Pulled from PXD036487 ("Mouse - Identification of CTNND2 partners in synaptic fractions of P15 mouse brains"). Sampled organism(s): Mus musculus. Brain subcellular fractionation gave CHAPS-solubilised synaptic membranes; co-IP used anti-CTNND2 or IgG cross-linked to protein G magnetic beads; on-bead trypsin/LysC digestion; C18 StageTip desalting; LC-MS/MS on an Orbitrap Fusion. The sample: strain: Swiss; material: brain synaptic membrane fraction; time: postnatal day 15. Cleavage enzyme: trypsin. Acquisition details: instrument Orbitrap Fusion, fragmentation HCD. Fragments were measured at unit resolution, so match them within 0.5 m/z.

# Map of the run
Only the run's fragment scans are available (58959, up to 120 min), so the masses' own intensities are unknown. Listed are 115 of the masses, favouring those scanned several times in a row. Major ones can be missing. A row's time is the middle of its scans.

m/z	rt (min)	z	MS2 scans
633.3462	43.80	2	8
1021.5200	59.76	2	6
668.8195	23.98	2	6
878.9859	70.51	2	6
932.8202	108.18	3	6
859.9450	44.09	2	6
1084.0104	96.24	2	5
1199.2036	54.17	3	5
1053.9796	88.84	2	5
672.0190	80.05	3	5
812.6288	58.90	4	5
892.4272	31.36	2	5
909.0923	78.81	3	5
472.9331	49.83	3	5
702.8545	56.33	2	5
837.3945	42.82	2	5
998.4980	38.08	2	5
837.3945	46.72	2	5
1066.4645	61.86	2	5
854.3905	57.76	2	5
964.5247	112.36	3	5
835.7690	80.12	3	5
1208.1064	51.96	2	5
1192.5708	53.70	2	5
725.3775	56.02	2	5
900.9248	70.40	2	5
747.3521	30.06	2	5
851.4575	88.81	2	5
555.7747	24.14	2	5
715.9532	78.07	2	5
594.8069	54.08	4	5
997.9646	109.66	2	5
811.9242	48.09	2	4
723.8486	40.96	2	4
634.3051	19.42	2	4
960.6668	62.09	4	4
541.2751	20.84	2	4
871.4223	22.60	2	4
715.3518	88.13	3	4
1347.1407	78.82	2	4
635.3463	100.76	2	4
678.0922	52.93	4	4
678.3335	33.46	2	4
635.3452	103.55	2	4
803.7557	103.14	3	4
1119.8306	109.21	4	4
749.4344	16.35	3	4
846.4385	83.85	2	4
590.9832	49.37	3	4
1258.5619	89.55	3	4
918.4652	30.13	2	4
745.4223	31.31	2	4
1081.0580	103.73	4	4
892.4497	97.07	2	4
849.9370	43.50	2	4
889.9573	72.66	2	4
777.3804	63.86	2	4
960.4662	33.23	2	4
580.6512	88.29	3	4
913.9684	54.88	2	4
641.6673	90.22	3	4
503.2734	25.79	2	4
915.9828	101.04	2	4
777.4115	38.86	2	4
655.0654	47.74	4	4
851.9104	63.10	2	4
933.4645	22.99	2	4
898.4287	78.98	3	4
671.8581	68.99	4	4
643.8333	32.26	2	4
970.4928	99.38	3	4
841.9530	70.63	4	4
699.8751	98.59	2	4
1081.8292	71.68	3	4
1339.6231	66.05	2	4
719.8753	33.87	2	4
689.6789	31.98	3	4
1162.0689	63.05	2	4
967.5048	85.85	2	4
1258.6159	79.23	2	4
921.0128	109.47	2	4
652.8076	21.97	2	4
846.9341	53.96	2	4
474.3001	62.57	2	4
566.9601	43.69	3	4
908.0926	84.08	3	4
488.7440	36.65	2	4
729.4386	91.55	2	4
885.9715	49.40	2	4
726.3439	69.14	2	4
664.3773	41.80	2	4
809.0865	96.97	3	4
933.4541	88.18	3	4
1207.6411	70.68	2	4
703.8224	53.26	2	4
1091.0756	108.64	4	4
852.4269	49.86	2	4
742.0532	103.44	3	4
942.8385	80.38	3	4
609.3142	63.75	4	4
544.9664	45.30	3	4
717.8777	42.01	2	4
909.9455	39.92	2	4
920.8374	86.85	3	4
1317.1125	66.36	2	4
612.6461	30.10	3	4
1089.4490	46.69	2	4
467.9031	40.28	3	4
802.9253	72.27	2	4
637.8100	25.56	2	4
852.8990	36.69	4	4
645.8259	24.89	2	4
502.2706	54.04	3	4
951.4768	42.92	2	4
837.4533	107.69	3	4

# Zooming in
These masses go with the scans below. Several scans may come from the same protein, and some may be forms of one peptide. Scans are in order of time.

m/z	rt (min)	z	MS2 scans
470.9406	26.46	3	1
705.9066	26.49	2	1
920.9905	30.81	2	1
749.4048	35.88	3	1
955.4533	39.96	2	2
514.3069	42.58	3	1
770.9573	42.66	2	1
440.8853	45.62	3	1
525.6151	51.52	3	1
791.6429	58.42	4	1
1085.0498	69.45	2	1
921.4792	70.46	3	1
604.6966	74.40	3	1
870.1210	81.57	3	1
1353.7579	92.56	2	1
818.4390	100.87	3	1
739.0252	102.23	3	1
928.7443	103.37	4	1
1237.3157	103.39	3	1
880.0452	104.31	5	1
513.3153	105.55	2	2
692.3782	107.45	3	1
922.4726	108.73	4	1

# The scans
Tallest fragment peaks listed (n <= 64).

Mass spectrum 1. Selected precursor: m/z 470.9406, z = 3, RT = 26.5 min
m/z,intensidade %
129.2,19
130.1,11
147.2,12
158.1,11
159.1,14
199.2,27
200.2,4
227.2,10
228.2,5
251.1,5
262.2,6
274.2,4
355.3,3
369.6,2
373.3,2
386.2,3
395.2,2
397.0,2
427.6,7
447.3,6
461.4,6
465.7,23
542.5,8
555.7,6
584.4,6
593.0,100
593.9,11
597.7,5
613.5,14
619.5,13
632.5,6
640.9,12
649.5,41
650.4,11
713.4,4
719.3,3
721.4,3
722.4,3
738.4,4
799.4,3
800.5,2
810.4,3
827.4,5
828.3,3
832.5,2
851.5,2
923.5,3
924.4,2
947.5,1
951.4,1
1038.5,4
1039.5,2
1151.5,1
What each peak is: 147.2 (y1) | 262.2 (y2) | 447.3 (y4) | 799.4 (y8) | 542.5 (y10++) | 593.0 (y11++) | 649.5 (y12++) | 227.2 (b2) | 355.3 (b6++) | 851.5 (b8) | 129.2 (y1-H2O) | 199.2 (a2) | 800.5 (y8 iso1)
Likeliest peptide: ILTQRPAALGQDK (0.99)
Source protein: Centrosomal protein of 97 kDa (Cep97, Q9CZ62)

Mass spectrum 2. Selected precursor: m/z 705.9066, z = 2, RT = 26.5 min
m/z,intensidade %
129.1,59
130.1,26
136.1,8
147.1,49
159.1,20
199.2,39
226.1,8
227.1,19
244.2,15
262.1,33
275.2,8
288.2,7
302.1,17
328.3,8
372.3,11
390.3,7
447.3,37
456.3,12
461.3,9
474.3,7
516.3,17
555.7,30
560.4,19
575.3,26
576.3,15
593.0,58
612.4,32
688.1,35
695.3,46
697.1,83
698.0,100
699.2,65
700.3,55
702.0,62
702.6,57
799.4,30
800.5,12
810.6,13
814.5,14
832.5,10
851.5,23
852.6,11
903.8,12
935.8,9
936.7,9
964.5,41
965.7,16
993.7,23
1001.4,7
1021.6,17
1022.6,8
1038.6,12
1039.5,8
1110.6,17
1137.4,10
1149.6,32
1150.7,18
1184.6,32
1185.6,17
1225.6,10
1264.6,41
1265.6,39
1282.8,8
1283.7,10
Same neutral mass as scan 1, in a different charge state and at about the same time. Shared peaks include that scan's b2, b8, y1, y2, y4, y8 and y11++.
What each peak is: 147.1 (y1) | 262.1 (y2) | 390.3 (y3) | 447.3 (y4) | 560.4 (y5) | 799.4 (y8) | 1184.6 (y11) | 593.0 (y11++) | 227.1 (b2) | 328.3 (b3) | 456.3 (b4) | 612.4 (b5) | 851.5 (b8) | 964.5 (b9) | 1021.6 (b10) | 1149.6 (b11) | 575.3 (b11++) | 1264.6 (b12) | 129.1 (y1-H2O) | 244.2 (y2-H2O) | 372.3 (y3-H2O) | 199.2 (a2) | 993.7 (a10) | 697.1 (p-H2O++) | 800.5 (y8 iso1) | 852.6 (b8 iso1) | 965.7 (b9 iso1) | 1022.6 (b10 iso1) | 1150.7 (b11 iso1) | 1185.6 (y11 iso1) | 1265.6 (b12 iso1)
Likeliest peptide: ILTQRPAALGQDK (0.99)
Source protein: Centrosomal protein of 97 kDa (Cep97, Q9CZ62)

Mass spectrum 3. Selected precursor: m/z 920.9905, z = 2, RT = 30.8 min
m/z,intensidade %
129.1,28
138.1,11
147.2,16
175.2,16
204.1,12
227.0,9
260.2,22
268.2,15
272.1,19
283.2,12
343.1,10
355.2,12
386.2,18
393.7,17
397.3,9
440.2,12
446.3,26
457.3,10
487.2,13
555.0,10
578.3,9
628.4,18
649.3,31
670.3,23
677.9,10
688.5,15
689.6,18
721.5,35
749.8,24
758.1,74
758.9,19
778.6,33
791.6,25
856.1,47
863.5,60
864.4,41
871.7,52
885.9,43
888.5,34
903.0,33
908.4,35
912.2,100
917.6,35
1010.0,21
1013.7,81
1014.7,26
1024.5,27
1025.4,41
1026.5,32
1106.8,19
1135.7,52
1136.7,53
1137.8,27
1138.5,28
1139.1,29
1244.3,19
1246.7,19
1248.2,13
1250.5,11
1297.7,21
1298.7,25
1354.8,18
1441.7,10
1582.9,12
What each peak is: 147.2 (y1) | 260.2 (y2) | 446.3 (y4) | 688.5 (y6) | 1297.7 (y12) | 649.3 (y12++) | 1354.8 (y13) | 677.9 (y13++) | 1441.7 (y14) | 721.5 (y14++) | 778.6 (y15++) | 885.9 (y17++) | 487.2 (b5) | 1025.4 (b11) | 791.6 (b16++) | 129.1 (y1-H2O) | 268.2 (b3-H2O) | 1135.7 (b12-H2O) | 670.3 (a8 or y6-H2O) | 912.2 (p-H2O++) | 1026.5 (b11 iso1)
Likeliest peptide: ATLNSGPGAQQKEIGELK (0.99)
Source protein: CAP-Gly domain-containing linker protein 2 (Clip2, Q9Z0H8)

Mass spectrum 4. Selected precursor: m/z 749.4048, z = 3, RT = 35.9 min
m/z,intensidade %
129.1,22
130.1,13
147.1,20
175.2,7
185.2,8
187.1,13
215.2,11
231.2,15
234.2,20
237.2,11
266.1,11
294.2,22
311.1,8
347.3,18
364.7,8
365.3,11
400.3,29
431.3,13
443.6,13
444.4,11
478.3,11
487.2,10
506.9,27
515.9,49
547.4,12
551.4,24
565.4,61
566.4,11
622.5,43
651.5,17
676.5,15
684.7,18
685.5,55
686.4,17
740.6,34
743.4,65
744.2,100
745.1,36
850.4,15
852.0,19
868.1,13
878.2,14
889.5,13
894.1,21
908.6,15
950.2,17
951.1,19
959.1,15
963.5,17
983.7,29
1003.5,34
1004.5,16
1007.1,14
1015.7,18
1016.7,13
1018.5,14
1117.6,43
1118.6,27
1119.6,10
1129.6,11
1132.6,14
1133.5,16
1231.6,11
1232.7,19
What each peak is: 147.1 (y1) | 234.2 (y2) | 347.3 (y3) | 547.4 (y5) | 889.5 (y8) | 1003.5 (y10) | 1117.6 (y11) | 908.6 (y19++) | 294.2 (b2) | 431.3 (b3) | 364.7 (b6++) | 400.3 (b7++) | 515.9 (b10++) | 1129.6 (b11) | 565.4 (b11++) | 622.5 (b12++) | 850.4 (b17++) | 894.1 (b18++) | 1007.1 (b20++) | 129.1 (y1-H2O) | 266.1 (a2) | 487.2 (b9++ or b15+++) | 743.4 (p-H2O+++) | 1004.5 (y10 iso1) | 1118.6 (y11 iso1)
Likeliest peptide: HRHPSLASSGVNGGTQLSILSK (0.99)
Source protein: Pituitary adenylate cyclase-activating polypeptide type I receptor (Adcyap1r1, P70205)

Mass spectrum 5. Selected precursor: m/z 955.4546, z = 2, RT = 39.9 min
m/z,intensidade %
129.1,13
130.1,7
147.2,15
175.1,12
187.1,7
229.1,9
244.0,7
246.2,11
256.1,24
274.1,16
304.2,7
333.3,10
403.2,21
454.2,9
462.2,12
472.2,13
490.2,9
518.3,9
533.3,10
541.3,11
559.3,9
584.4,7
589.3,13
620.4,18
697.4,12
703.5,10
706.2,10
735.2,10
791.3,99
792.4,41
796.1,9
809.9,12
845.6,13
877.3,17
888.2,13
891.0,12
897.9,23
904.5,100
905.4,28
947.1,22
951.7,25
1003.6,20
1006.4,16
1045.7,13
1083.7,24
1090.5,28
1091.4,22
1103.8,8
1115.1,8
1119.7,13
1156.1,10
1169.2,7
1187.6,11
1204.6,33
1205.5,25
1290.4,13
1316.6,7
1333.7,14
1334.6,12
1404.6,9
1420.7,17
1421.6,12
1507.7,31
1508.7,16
What each peak is: 246.2 (y2) | 462.2 (y4) | 533.3 (y5) | 620.4 (y6) | 791.3 (y8) | 904.5 (y9) | 1003.6 (y10) | 1090.5 (y11) | 1204.6 (y12) | 1333.7 (y13) | 1420.7 (y14) | 1507.7 (y15) | 175.1 (b2) | 274.1 (b3) | 403.2 (b4) | 490.2 (b5) | 706.2 (b7) | 1006.4 (b10) | 129.1 (y1-H2O) | 229.1 (y2-NH3) | 1187.6 (y12-NH3) | 1316.6 (y13-NH3) | 256.1 (b3-H2O) | 472.2 (b5-H2O) | 559.3 (b6-H2O) | 147.2 (y1 or a2) | 792.4 (y8 iso1) | 905.4 (y9 iso1) | 1091.4 (y11 iso1) | 1205.5 (y12 iso1) | 1334.6 (y13 iso1) | 1421.6 (y14 iso1) | 1508.7 (y15 iso1)
Likeliest peptide: SSVESSENSVLGNSADTVK (0.99)
Source protein: Centrosomal protein of 97 kDa (Cep97, Q9CZ62)

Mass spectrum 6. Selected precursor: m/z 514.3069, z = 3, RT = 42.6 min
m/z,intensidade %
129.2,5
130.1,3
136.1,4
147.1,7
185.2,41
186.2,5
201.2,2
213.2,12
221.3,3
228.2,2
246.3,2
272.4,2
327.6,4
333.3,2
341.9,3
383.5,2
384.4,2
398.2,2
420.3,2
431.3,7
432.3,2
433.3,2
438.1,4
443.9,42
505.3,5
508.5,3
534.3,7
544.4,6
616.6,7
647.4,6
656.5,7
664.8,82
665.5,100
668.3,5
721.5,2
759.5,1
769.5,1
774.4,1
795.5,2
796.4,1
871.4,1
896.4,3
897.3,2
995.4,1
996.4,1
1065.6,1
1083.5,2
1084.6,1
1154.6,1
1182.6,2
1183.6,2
What each peak is: 147.1 (y1) | 333.3 (y3) | 420.3 (y4) | 534.3 (y5) | 647.4 (y6) | 616.6 (y11++) | 664.8 (y12++) | 443.9 (y12+++) | 721.5 (y13++) | 213.2 (b2) | 795.5 (b7) | 398.2 (b7++) | 129.2 (y1-H2O) | 228.2 (y2-H2O) | 185.2 (a2) | 508.5 (p-H2O+++)
Likeliest peptide: VIPLRESVLNSSVK (0.99)
Source protein: CAP-Gly domain-containing linker protein 2 (Clip2, Q9Z0H8)

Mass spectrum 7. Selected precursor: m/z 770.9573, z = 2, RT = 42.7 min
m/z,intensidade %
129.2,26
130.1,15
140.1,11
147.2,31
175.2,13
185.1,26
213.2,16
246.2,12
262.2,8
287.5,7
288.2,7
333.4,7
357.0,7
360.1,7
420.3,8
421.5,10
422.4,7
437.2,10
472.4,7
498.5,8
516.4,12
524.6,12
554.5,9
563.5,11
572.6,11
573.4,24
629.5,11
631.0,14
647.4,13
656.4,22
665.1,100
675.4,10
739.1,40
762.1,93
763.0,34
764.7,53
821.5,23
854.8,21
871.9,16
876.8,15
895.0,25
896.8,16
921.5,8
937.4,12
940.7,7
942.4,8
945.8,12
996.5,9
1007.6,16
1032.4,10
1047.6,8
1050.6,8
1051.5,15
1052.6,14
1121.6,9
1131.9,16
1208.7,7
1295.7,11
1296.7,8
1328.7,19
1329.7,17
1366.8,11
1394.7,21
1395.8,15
The same neutral mass as scan 6, at another charge and at about the same time. Recurring here: that scan's b2, y1, y3, y4, y6 and y12++.
What each peak is: 147.2 (y1) | 246.2 (y2) | 333.4 (y3) | 420.3 (y4) | 647.4 (y6) | 1328.7 (y12) | 665.1 (y12++) | 213.2 (b2) | 1007.6 (b9) | 1121.6 (b10) | 1208.7 (b11) | 1295.7 (b12) | 1394.7 (b13) | 129.2 (y1-H2O) | 516.4 (y5-H2O) | 185.1 (a2) | 762.1 (p-H2O++) | 1296.7 (b12 iso1) | 1329.7 (y12 iso1) | 1395.8 (b13 iso1)
Likeliest peptide: VIPLRESVLNSSVK (0.99)
Source protein: CAP-Gly domain-containing linker protein 2 (Clip2, Q9Z0H8)

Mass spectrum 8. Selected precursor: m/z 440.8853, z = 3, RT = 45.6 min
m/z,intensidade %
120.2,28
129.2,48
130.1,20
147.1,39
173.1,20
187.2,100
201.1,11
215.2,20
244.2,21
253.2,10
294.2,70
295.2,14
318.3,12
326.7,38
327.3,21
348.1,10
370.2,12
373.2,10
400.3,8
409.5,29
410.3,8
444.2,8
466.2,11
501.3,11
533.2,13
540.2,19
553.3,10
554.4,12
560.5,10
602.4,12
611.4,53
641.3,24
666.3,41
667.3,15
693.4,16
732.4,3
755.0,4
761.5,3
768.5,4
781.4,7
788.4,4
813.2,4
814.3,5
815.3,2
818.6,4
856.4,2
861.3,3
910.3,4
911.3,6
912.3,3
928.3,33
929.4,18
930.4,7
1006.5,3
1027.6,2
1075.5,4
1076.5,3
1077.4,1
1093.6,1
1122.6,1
What each peak is: 147.1 (y1) | 294.2 (y2) | 540.2 (y4) | 641.3 (y5) | 788.4 (y6) | 554.4 (y8++) | 611.4 (y9++) | 370.2 (b3) | 533.2 (b4) | 781.4 (b6) | 129.2 (y1-H2O) | 602.4 (y9-H2O++) | 120.2 (F immonium)
Likeliest peptide: VNRYFTMDFK (0.99)
Source protein: Pituitary adenylate cyclase-activating polypeptide type I receptor (Adcyap1r1, P70205)

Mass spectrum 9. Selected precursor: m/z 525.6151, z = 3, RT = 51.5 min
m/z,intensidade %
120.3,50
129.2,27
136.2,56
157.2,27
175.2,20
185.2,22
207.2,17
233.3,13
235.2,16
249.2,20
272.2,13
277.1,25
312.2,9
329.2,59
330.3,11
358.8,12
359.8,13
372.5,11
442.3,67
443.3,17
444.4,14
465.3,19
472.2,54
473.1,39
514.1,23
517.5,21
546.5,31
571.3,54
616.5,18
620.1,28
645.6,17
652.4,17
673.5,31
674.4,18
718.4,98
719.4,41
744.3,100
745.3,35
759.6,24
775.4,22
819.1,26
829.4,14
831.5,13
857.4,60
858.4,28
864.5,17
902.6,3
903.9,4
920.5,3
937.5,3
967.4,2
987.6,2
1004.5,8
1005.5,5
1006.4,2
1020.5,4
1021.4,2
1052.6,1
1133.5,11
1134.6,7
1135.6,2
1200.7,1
What each peak is: 175.2 (y1) | 272.2 (y2) | 329.2 (y3) | 442.3 (y4) | 571.3 (y5) | 718.4 (y6) | 359.8 (y6++) | 831.5 (y7) | 902.6 (y8) | 616.5 (b6) | 857.4 (b9) | 1004.5 (b10) | 1133.5 (b11) | 652.4 (b13++) | 157.2 (y1-H2O) | 312.2 (y3-NH3) | 987.6 (b10-NH3) | 744.3 (b8 or y14++) | 120.3 (F immonium) | 443.3 (y4 iso1) | 719.4 (y6 iso1) | 858.4 (b9 iso1) | 1005.5 (b10 iso1) | 1134.6 (b11 iso1)
Likeliest peptide: SIRGSDGAIFELGPR (0.99)
Source protein: Protoporphyrinogen oxidase (Ppox, P51175)

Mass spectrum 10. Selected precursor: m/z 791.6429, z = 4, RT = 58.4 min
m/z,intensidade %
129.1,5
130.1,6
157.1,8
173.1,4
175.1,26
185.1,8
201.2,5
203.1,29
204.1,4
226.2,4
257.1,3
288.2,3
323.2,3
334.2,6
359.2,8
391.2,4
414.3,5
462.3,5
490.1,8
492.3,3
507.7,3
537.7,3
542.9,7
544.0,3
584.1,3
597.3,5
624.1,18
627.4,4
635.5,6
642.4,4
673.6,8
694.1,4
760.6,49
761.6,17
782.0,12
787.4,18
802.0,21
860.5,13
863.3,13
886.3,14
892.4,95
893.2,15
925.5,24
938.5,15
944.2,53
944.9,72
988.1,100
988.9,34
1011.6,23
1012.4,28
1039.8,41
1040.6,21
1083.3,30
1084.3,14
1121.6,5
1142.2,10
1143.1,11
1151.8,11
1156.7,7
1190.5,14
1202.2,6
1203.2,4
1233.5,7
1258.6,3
What each peak is: 175.1 (y1) | 359.2 (y3) | 624.1 (y13++) | 673.6 (y14++) | 760.6 (y16++) | 860.5 (y18++) | 1039.8 (y22++) | 1083.3 (y23++) | 1151.8 (y24++) | 1202.2 (y25++) | 802.0 (y25+++) | 1258.6 (y26++) | 863.3 (y27+++) | 892.4 (y28+++) | 925.5 (y29+++) | 944.2 (y30+++) | 988.1 (y31+++) | 1011.6 (y32+++) | 203.1 (b2) | 334.2 (b3) | 391.2 (b4) | 490.1 (b5) | 157.1 (y1-H2O) | 185.1 (b2-H2O) | 787.4 (p-H2O++++)
Likeliest peptide: MAMGVSALTHSPSSSSISSVSSVASSVGGRPSR (0.99)
Source protein: CAP-Gly domain-containing linker protein 2 (Clip2, Q9Z0H8)

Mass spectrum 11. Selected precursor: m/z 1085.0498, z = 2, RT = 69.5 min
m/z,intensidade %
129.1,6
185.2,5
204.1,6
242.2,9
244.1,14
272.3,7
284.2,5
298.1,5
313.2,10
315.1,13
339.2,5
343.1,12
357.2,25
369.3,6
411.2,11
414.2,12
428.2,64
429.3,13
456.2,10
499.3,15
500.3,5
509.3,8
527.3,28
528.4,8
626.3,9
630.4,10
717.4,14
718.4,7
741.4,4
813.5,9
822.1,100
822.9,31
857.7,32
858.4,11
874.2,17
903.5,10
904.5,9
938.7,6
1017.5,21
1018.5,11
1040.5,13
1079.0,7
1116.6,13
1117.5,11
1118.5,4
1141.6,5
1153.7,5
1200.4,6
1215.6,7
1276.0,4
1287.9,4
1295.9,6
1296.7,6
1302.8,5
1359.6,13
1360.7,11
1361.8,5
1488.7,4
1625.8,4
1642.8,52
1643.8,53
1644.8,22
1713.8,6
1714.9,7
What each peak is: 630.4 (y6) | 717.4 (y7) | 903.5 (y8) | 1017.5 (y9) | 1116.6 (y10) | 1215.6 (y11) | 1302.8 (y12) | 1359.6 (y13) | 1488.7 (y14) | 1642.8 (y16) | 822.1 (y16++) | 1713.8 (y17) | 857.7 (y17++) | 272.3 (b3) | 343.1 (b4) | 456.2 (b5) | 527.3 (b6) | 129.1 (y1-H2O) | 1625.8 (y16-NH3) | 509.3 (b6-H2O) | 244.1 (a3) | 315.1 (a4) | 499.3 (a6) | 428.2 (a5 or y4-NH3) | 528.4 (b6 iso1) | 718.4 (y7 iso1) | 1018.5 (y9 iso1) | 1117.5 (y10 iso1) | 1360.7 (y13 iso1) | 1643.8 (y16 iso1) | 1714.9 (y17 iso1)
Likeliest peptide: VDGALAPGEGSVVNWSGQGLQK (0.99)
Source protein: Centrosomal protein of 97 kDa (Cep97, Q9CZ62)

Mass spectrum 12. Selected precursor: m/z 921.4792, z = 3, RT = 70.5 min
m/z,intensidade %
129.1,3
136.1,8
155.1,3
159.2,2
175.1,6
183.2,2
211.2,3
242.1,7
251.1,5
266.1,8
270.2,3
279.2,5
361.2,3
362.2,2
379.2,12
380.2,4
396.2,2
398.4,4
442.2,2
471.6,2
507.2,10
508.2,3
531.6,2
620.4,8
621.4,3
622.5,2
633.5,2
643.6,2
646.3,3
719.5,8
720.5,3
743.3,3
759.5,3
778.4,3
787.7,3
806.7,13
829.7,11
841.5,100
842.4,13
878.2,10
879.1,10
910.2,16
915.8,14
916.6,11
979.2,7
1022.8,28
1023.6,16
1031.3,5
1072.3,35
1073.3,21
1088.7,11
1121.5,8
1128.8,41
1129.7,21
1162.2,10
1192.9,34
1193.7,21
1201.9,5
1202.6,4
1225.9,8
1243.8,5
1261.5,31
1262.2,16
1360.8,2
What each peak is: 175.1 (y1) | 266.1 (y4++) | 806.7 (y14++) | 979.2 (y17++) | 1022.8 (y18++) | 1072.3 (y19++) | 1128.8 (y20++) | 1192.9 (y21++) | 1261.5 (y22++) | 242.1 (b2) | 379.2 (b3) | 507.2 (b4) | 620.4 (b5) | 719.5 (b6) | 361.2 (b3-H2O) | 841.5 (y22+++ or y7-NH3) | 915.8 (p-H2O+++) | 380.2 (b3 iso1) | 508.2 (b4 iso1) | 621.4 (b5 iso1) | 720.5 (b6 iso1)
Likeliest peptide: LQHQLVSTEDALRDALNQAQQVER (0.90)
Source protein: CAP-Gly domain-containing linker protein 2 (Clip2, Q9Z0H8)

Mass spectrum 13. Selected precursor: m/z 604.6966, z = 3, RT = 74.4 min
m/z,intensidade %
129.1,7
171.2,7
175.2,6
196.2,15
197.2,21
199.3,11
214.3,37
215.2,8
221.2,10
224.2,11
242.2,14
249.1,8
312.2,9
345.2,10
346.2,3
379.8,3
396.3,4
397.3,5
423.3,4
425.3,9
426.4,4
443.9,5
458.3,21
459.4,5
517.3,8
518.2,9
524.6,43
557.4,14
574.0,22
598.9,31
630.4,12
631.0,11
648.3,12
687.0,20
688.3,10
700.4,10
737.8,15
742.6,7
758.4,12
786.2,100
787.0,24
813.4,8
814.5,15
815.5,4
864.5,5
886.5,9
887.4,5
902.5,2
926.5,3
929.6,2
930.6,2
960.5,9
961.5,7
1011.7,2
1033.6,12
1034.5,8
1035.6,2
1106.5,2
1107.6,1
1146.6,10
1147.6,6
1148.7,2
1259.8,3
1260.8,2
What each peak is: 175.2 (y1) | 758.4 (y7) | 379.8 (y7++) | 886.5 (y8) | 443.9 (y8++) | 1033.6 (y9) | 517.3 (y9++) | 345.2 (y9+++) | 1146.6 (y10) | 574.0 (y10++) | 1259.8 (y11) | 630.4 (y11++) | 687.0 (y12++) | 458.3 (y12+++) | 737.8 (y13++) | 786.2 (y14++) | 524.6 (y14+++) | 242.2 (b2) | 926.5 (b8) | 224.2 (b2-H2O) | 423.3 (b4-NH3) | 648.3 (b6-H2O) | 214.3 (a2) | 598.9 (p-H2O+++) | 887.4 (y8 iso1) | 1034.5 (y9 iso1) | 1147.6 (y10 iso1) | 1260.8 (y11 iso1)
Likeliest peptide: QLPTLILFQGGKEVIR (0.99)
Source protein: Thioredoxin-related transmembrane protein 2 (Tmx2, Q9D710)

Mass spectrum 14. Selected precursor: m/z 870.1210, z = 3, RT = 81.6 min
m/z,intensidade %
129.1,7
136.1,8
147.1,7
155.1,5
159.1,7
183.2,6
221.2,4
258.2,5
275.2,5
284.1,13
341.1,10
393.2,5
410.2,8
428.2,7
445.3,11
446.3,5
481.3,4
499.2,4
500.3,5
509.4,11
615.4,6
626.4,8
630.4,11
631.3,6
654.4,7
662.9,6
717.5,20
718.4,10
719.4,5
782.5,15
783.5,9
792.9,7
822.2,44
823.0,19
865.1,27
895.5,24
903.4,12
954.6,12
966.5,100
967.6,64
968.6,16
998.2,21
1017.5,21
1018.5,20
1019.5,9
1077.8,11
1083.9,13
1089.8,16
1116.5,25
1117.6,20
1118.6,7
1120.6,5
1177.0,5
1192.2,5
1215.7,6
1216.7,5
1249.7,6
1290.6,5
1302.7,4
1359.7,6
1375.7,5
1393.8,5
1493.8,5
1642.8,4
Relative to scan 11, the neutral mass is about 439.26 Da heavier. The peaks in common include that scan's y8, y9, y10, y11, y12, y13, y16 and y16++. Shifted by that mass: that scan's b4 to 782.5 (b8 here), b5 to 895.5 (b9 here), b6 to 966.5 (b10 here).
What each peak is: 147.1 (y1) | 275.2 (y2) | 445.3 (y4) | 630.4 (y6) | 717.5 (y7) | 903.4 (y8) | 1017.5 (y9) | 509.4 (y9++) | 1116.5 (y10) | 1215.7 (y11) | 1302.7 (y12) | 1359.7 (y13) | 1642.8 (y16) | 822.2 (y16++) | 284.1 (b3) | 654.4 (b6) | 782.5 (b8) | 895.5 (b9) | 966.5 (b10) | 1120.6 (b12) | 1249.7 (b13) | 1393.8 (b15) | 129.1 (y1-H2O) | 258.2 (y2-NH3) | 428.2 (y4-NH3) | 1375.7 (b15-H2O) | 626.4 (a6) | 159.1 (W immonium) | 631.3 (y6 iso1) | 718.4 (y7 iso1) | 783.5 (b8 iso1) | 967.6 (b10 iso1) | 1117.6 (y10 iso1) | 1216.7 (y11 iso1)
Likeliest peptide: [+42.0106]-AVARVDGALAPGEGSVVNWSGQGLQK (0.99)
Source protein: Centrosomal protein of 97 kDa (Cep97, Q9CZ62)

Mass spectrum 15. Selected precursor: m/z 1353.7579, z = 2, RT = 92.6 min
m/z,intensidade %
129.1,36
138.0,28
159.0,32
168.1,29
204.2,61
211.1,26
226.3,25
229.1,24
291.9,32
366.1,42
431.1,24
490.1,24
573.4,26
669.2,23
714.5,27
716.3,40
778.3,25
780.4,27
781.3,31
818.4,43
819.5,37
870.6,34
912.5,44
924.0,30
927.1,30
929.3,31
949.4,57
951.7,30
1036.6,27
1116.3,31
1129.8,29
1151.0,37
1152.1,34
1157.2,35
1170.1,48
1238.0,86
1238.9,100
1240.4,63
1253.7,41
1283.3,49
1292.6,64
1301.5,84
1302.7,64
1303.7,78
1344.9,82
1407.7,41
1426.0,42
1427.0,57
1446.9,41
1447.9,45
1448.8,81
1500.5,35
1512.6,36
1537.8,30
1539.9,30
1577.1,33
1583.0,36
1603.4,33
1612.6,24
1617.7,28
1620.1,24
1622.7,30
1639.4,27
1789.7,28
What each peak is: nothing assigned
Likeliest peptide: not identified

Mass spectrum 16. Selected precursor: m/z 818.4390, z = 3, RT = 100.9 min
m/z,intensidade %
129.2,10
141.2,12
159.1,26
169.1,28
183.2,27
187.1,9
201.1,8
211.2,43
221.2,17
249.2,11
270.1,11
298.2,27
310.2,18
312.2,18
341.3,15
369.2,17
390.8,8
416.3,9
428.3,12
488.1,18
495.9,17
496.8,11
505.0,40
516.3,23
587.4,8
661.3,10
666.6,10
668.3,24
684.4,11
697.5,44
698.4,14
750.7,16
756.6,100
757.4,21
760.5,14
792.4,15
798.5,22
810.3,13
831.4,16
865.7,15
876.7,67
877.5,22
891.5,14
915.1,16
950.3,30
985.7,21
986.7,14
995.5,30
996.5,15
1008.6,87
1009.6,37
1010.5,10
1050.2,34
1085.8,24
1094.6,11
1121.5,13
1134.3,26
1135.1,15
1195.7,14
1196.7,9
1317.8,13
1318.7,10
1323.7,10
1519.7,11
What each peak is: 666.6 (y5) | 995.5 (y8) | 1094.6 (y9) | 1195.7 (y10) | 1323.7 (y11) | 792.4 (y13++) | 876.7 (y15++) | 950.3 (y16++) | 985.7 (y17++) | 1050.2 (y18++) | 1085.8 (y19++) | 1134.3 (y20++) | 756.6 (y20+++) | 187.1 (b2) | 129.2 (y1-H2O) | 891.5 (y7-NH3) | 169.1 (b2-H2O) | 684.4 (b7-H2O) | 159.1 (a2) | 996.5 (y8 iso1) | 1196.7 (y10 iso1)
Likeliest peptide: SVPAEAFPAFLQTVSLEDYLKK (0.99)
Source protein: NADH dehydrogenase (ubiquinone) complex I, assembly factor 6 (Ndufaf6, A2AIL4)

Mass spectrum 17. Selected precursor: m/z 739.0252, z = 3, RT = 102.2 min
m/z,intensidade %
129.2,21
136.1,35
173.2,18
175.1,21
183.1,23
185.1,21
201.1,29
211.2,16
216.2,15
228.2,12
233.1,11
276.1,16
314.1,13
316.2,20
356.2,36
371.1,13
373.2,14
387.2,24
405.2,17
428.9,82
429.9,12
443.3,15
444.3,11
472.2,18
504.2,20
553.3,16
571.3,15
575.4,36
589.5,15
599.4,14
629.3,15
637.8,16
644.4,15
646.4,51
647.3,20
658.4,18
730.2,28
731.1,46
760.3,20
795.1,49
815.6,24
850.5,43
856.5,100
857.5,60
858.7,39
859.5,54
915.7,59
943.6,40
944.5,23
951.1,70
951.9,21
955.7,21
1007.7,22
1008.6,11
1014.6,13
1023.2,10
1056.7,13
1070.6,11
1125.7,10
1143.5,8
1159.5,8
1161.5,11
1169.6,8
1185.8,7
What each peak is: 175.1 (y1) | 276.1 (y2) | 405.2 (y3) | 504.2 (y4) | 575.4 (y5) | 646.4 (y6) | 856.5 (y8) | 428.9 (y8++) | 943.6 (y9) | 472.2 (y9++) | 1056.7 (y10) | 1185.8 (y11) | 356.2 (b3) | 443.3 (b4) | 571.3 (b5) | 1159.5 (b10) | 387.2 (y3-H2O) | 629.3 (y6-NH3) | 553.3 (b5-H2O) | 647.3 (y6 iso1) | 857.5 (y8 iso1) | 944.5 (y9 iso1)
Likeliest peptide: [-17.0265]-QLMSQSQDEELSPLAAVETR (0.99)
Source protein: Centrosomal protein of 97 kDa (Cep97, Q9CZ62)

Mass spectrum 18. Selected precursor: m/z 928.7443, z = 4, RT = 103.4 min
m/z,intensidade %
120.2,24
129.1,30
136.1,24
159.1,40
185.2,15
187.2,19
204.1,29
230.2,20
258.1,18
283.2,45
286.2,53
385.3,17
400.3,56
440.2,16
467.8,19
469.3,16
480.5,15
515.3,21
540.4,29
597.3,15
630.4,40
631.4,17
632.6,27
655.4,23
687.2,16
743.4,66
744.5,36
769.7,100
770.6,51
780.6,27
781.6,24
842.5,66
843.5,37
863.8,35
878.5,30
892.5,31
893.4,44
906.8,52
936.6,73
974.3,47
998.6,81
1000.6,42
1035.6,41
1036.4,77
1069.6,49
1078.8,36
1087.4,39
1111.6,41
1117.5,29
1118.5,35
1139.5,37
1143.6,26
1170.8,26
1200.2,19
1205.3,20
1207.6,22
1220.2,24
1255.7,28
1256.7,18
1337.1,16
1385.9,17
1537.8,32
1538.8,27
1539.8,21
What each peak is: 204.1 (y2) | 400.3 (y4) | 515.3 (y5) | 630.4 (y6) | 743.4 (y7) | 842.5 (y8) | 998.6 (y10) | 1069.6 (y11) | 1255.7 (y12) | 1537.8 (y15) | 769.7 (y15++) | 878.5 (y17++) | 286.2 (b2) | 385.3 (b3) | 655.4 (b6) | 469.3 (b9++) | 632.6 (b12++) | 863.8 (b16++) | 1087.4 (b20++) | 129.1 (y1-H2O) | 187.2 (y2-NH3) | 258.1 (y5++ or a2) | 120.2 (F immonium) | 136.1 (Y immonium) | 159.1 (W immonium) | 631.4 (y6 iso1) | 744.5 (y7 iso1) | 843.5 (y8 iso1) | 1256.7 (y12 iso1) | 1538.8 (y15 iso1)
Likeliest peptide: VWVNGVKPGVVQYLGETQFAPGQWAGVVLDDPVGK via the M+2 peak (0.98)
Source protein: CAP-Gly domain-containing linker protein 2 (Clip2, Q9Z0H8)

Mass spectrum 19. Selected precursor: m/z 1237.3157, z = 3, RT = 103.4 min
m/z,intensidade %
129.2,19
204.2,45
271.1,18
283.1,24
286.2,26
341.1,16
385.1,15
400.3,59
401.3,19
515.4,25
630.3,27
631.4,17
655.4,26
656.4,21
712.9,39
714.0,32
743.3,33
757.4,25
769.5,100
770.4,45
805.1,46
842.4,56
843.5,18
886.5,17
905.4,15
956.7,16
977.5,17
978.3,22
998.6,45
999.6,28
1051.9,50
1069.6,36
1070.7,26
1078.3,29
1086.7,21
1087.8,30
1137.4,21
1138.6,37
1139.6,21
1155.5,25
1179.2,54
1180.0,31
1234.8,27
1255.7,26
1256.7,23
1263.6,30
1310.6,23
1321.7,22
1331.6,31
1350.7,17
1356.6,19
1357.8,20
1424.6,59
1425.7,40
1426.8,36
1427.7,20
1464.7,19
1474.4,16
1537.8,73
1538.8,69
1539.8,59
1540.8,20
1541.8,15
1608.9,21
What each peak is: 204.2 (y2) | 400.3 (y4) | 515.4 (y5) | 630.3 (y6) | 743.3 (y7) | 842.4 (y8) | 998.6 (y10) | 1069.6 (y11) | 1255.7 (y12) | 1537.8 (y15) | 769.5 (y15++) | 1608.9 (y16) | 805.1 (y16++) | 1464.7 (y28++) | 286.2 (b2) | 385.1 (b3) | 655.4 (b6) | 1263.6 (b12) | 978.3 (b18++) | 1051.9 (b19++) | 1356.6 (b25++) | 129.2 (y1-H2O) | 1078.3 (b20-H2O++) | 401.3 (y4 iso1) | 843.5 (y8 iso1) | 999.6 (y10 iso1) | 1070.7 (y11 iso1) | 1256.7 (y12 iso1) | 1538.8 (y15 iso1)
Likeliest peptide: VWVNGVKPGVVQYLGETQFAPGQWAGVVLDDPVGK (0.99)
Source protein: CAP-Gly domain-containing linker protein 2 (Clip2, Q9Z0H8)

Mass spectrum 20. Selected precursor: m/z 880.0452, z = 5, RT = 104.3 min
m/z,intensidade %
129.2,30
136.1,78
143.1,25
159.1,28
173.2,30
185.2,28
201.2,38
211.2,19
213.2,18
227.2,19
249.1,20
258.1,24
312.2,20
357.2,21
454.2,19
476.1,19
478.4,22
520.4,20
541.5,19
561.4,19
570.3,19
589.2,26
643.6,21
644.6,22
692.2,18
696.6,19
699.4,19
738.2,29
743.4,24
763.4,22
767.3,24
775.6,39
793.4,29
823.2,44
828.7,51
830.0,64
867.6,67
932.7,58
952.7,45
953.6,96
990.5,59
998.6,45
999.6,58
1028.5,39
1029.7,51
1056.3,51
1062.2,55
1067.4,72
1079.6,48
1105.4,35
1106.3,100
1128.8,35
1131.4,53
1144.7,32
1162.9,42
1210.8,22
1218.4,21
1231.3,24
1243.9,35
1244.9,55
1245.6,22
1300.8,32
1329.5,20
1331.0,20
What each peak is: 159.1 (y3++) | 454.2 (y4) | 541.5 (y5) | 828.7 (y16++) | 1106.3 (y21++) | 1162.9 (y22++) | 775.6 (y22+++) | 1243.9 (y23++) | 830.0 (y23+++) | 1300.8 (y24++) | 867.6 (y24+++) | 953.6 (y27+++) | 1029.7 (y29+++) | 476.1 (b4) | 589.2 (b5) | 129.2 (y1-H2O) | 136.1 (Y immonium)
Likeliest peptide: SMQELENYAENTQGSLLYLTLEVLGVKDLHADHAASHIGK via the M+1 peak (0.85)
Source protein: NADH dehydrogenase (ubiquinone) complex I, assembly factor 6 (Ndufaf6, A2AIL4)

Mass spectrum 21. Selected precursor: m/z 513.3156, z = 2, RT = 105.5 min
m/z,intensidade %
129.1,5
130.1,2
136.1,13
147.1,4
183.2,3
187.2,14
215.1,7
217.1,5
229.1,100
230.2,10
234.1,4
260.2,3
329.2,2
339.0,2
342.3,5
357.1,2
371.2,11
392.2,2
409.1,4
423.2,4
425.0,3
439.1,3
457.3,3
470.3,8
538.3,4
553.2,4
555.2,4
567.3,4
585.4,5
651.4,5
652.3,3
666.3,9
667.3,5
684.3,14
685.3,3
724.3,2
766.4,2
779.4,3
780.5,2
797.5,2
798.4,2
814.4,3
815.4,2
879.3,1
What each peak is: 229.1 (y2) | 342.3 (y3) | 215.1 (b2) | 457.3 (b4) | 585.4 (b5) | 684.3 (b6) | 797.5 (b7) | 567.3 (b5-H2O) | 666.3 (b6-H2O) | 187.2 (a2) | 685.3 (b6 iso1)
Likeliest peptide: TILEQVLPI (0.85)
Source protein: DnaJ homolog subfamily B member 1 (Dnajb1, Q9QYJ3)

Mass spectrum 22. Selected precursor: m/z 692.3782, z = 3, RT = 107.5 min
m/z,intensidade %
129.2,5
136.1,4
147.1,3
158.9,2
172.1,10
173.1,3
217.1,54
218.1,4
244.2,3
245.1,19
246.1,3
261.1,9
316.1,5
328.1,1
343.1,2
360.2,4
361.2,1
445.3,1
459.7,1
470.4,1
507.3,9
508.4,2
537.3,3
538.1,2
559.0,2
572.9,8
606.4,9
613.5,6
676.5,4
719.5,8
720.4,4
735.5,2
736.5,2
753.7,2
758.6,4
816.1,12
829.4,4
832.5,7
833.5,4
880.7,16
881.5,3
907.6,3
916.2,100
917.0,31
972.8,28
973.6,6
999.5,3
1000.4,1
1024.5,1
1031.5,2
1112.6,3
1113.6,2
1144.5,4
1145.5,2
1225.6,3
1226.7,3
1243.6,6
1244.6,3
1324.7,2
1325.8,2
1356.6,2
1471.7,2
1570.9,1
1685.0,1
What each peak is: 147.1 (y1) | 261.1 (y2) | 360.2 (y3) | 507.3 (y4) | 606.4 (y5) | 719.5 (y6) | 832.5 (y7) | 758.6 (y13++) | 816.1 (y14++) | 880.7 (y15++) | 916.2 (y16++) | 972.8 (y17++) | 245.1 (b2) | 316.1 (b3) | 445.3 (b4) | 537.3 (b9++) | 1144.5 (b10) | 572.9 (b10++) | 1243.6 (b11) | 1356.6 (b12) | 129.2 (y1-H2O) | 244.2 (y2-NH3) | 1225.6 (b11-H2O) | 1226.7 (b11-NH3) | 613.5 (b11-H2O++) | 217.1 (a2) | 361.2 (y3 iso1) | 508.4 (y4 iso1) | 720.4 (y6 iso1) | 833.5 (y7 iso1) | 1145.5 (b10 iso1) | 1244.6 (b11 iso1)
Likeliest peptide: MLAEDELRDAVLLVFVNK (0.99)
Source protein: ADP-ribosylation factor 2 (Arf2, Q8BSL7)

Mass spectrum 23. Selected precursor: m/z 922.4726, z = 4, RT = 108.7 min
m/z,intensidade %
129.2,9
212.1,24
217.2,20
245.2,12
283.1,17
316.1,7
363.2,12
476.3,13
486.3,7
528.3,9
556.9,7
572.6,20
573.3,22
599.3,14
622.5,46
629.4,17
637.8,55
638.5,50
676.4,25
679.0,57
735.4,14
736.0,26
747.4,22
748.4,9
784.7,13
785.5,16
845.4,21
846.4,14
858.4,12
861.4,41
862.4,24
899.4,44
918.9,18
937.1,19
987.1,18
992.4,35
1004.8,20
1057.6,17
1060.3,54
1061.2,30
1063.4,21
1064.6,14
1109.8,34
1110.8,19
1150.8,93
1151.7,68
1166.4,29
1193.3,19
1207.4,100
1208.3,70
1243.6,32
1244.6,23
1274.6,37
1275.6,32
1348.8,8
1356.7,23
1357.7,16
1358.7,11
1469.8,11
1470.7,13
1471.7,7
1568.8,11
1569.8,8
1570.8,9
Against scan 22, the neutral mass is about 1611.75 Da heavier. Shared peaks include that scan's b3, b11 and b12.
What each peak is: 363.2 (y3) | 476.3 (y4) | 676.4 (y6) | 747.4 (y7) | 861.4 (y8) | 992.4 (y9) | 1063.4 (y10) | 1274.6 (y12) | 637.8 (y12++) | 937.1 (y17++) | 1060.3 (y19++) | 1109.8 (y20++) | 1166.4 (y21++) | 316.1 (b3) | 1243.6 (b11) | 622.5 (b11++) | 1356.7 (b12) | 679.0 (b12++) | 1469.8 (b13) | 735.4 (b13++) | 1568.8 (b14) | 858.4 (b15++) | 1150.8 (b20++) | 1207.4 (b21++) | 1470.7 (b26++) | 1004.8 (b27+++) | 129.2 (y1-H2O) | 217.2 (a2) | 748.4 (y7 iso1) | 862.4 (y8 iso1) | 1064.6 (y10 iso1) | 1244.6 (b11 iso1) | 1275.6 (y12 iso1) | 1357.7 (b12 iso1) | 1569.8 (b14 iso1)
Likeliest peptide: MLAEDELRDAVLLVFVNKQDLPNAMNAAEITDK (0.99)
Source protein: ADP-ribosylation factor 2 (Arf2, Q8BSL7)

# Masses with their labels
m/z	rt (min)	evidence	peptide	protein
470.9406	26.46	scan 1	ILTQRPAALGQDK	Cep97
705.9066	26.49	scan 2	ILTQRPAALGQDK	Cep97
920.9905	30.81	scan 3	ATLNSGPGAQQKEIGELK	Clip2
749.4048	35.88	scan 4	HRHPSLASSGVNGGTQLSILSK	Adcyap1r1
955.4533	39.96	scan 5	SSVESSENSVLGNSADTVK	Cep97
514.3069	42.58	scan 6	VIPLRESVLNSSVK	Clip2
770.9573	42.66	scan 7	VIPLRESVLNSSVK	Clip2
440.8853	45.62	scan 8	VNRYFTMDFK	Adcyap1r1
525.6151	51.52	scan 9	SIRGSDGAIFELGPR	Ppox
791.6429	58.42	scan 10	MAMGVSALTHSPSSSSISSVSSVASSVGGRPSR	Clip2
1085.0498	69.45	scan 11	VDGALAPGEGSVVNWSGQGLQK	Cep97
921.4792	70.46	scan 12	LQHQLVSTEDALRDALNQAQQVER	Clip2
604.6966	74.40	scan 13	QLPTLILFQGGKEVIR	Tmx2
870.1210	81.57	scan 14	[+42.0106]-AVARVDGALAPGEGSVVNWSGQGLQK	Cep97
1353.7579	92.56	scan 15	no label	-
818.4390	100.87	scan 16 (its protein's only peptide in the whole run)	SVPAEAFPAFLQTVSLEDYLKK	Ndufaf6 (rests on one peptide)
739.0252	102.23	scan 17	[-17.0265]-QLMSQSQDEELSPLAAVETR	Cep97
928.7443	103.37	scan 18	VWVNGVKPGVVQYLGETQFAPGQWAGVVLDDPVGK via the M+2 peak	Clip2
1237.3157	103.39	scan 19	VWVNGVKPGVVQYLGETQFAPGQWAGVVLDDPVGK	Clip2
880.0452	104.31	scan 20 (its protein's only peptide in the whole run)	SMQELENYAENTQGSLLYLTLEVLGVKDLHADHAASHIGK via the M+1 peak	Ndufaf6 (rests on one peptide)
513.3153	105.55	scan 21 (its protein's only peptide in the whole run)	TILEQVLPI	Dnajb1 (rests on one peptide)
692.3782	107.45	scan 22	MLAEDELRDAVLLVFVNK	Arf2
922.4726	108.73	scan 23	MLAEDELRDAVLLVFVNKQDLPNAMNAAEITDK	Arf2

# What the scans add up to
- Scans 1, 2, 5, 11, 14 and 17: 5 peptides of Centrosomal protein of 97 kDa (Cep97, Q9CZ62). These scans cover residues 2-27, 303-322, 532-544 and 715-733 of its 856 residues.
- Scans 3, 6, 7, 10, 12, 18 and 19: 5 peptides of CAP-Gly domain-containing linker protein 2 (Clip2, Q9Z0H8). These scans cover residues 86-120, 185-198, 305-337, 634-651 and 987-1010 of its 1047 residues.
- Scans 4 and 8: 2 peptides of Pituitary adenylate cyclase-activating polypeptide type I receptor (Adcyap1r1, P70205). These scans cover residues 448-479 of its 496 residues.
- Scans 16 and 20: 2 peptides of NADH dehydrogenase (ubiquinone) complex I, assembly factor 6 (Ndufaf6, A2AIL4). These scans cover residues 170-209 and 279-300 of its 333 residues.
- Scans 22 and 23: 2 peptides of ADP-ribosylation factor 2 (Arf2, Q8BSL7). These scans cover residues 110-142 of its 181 residues.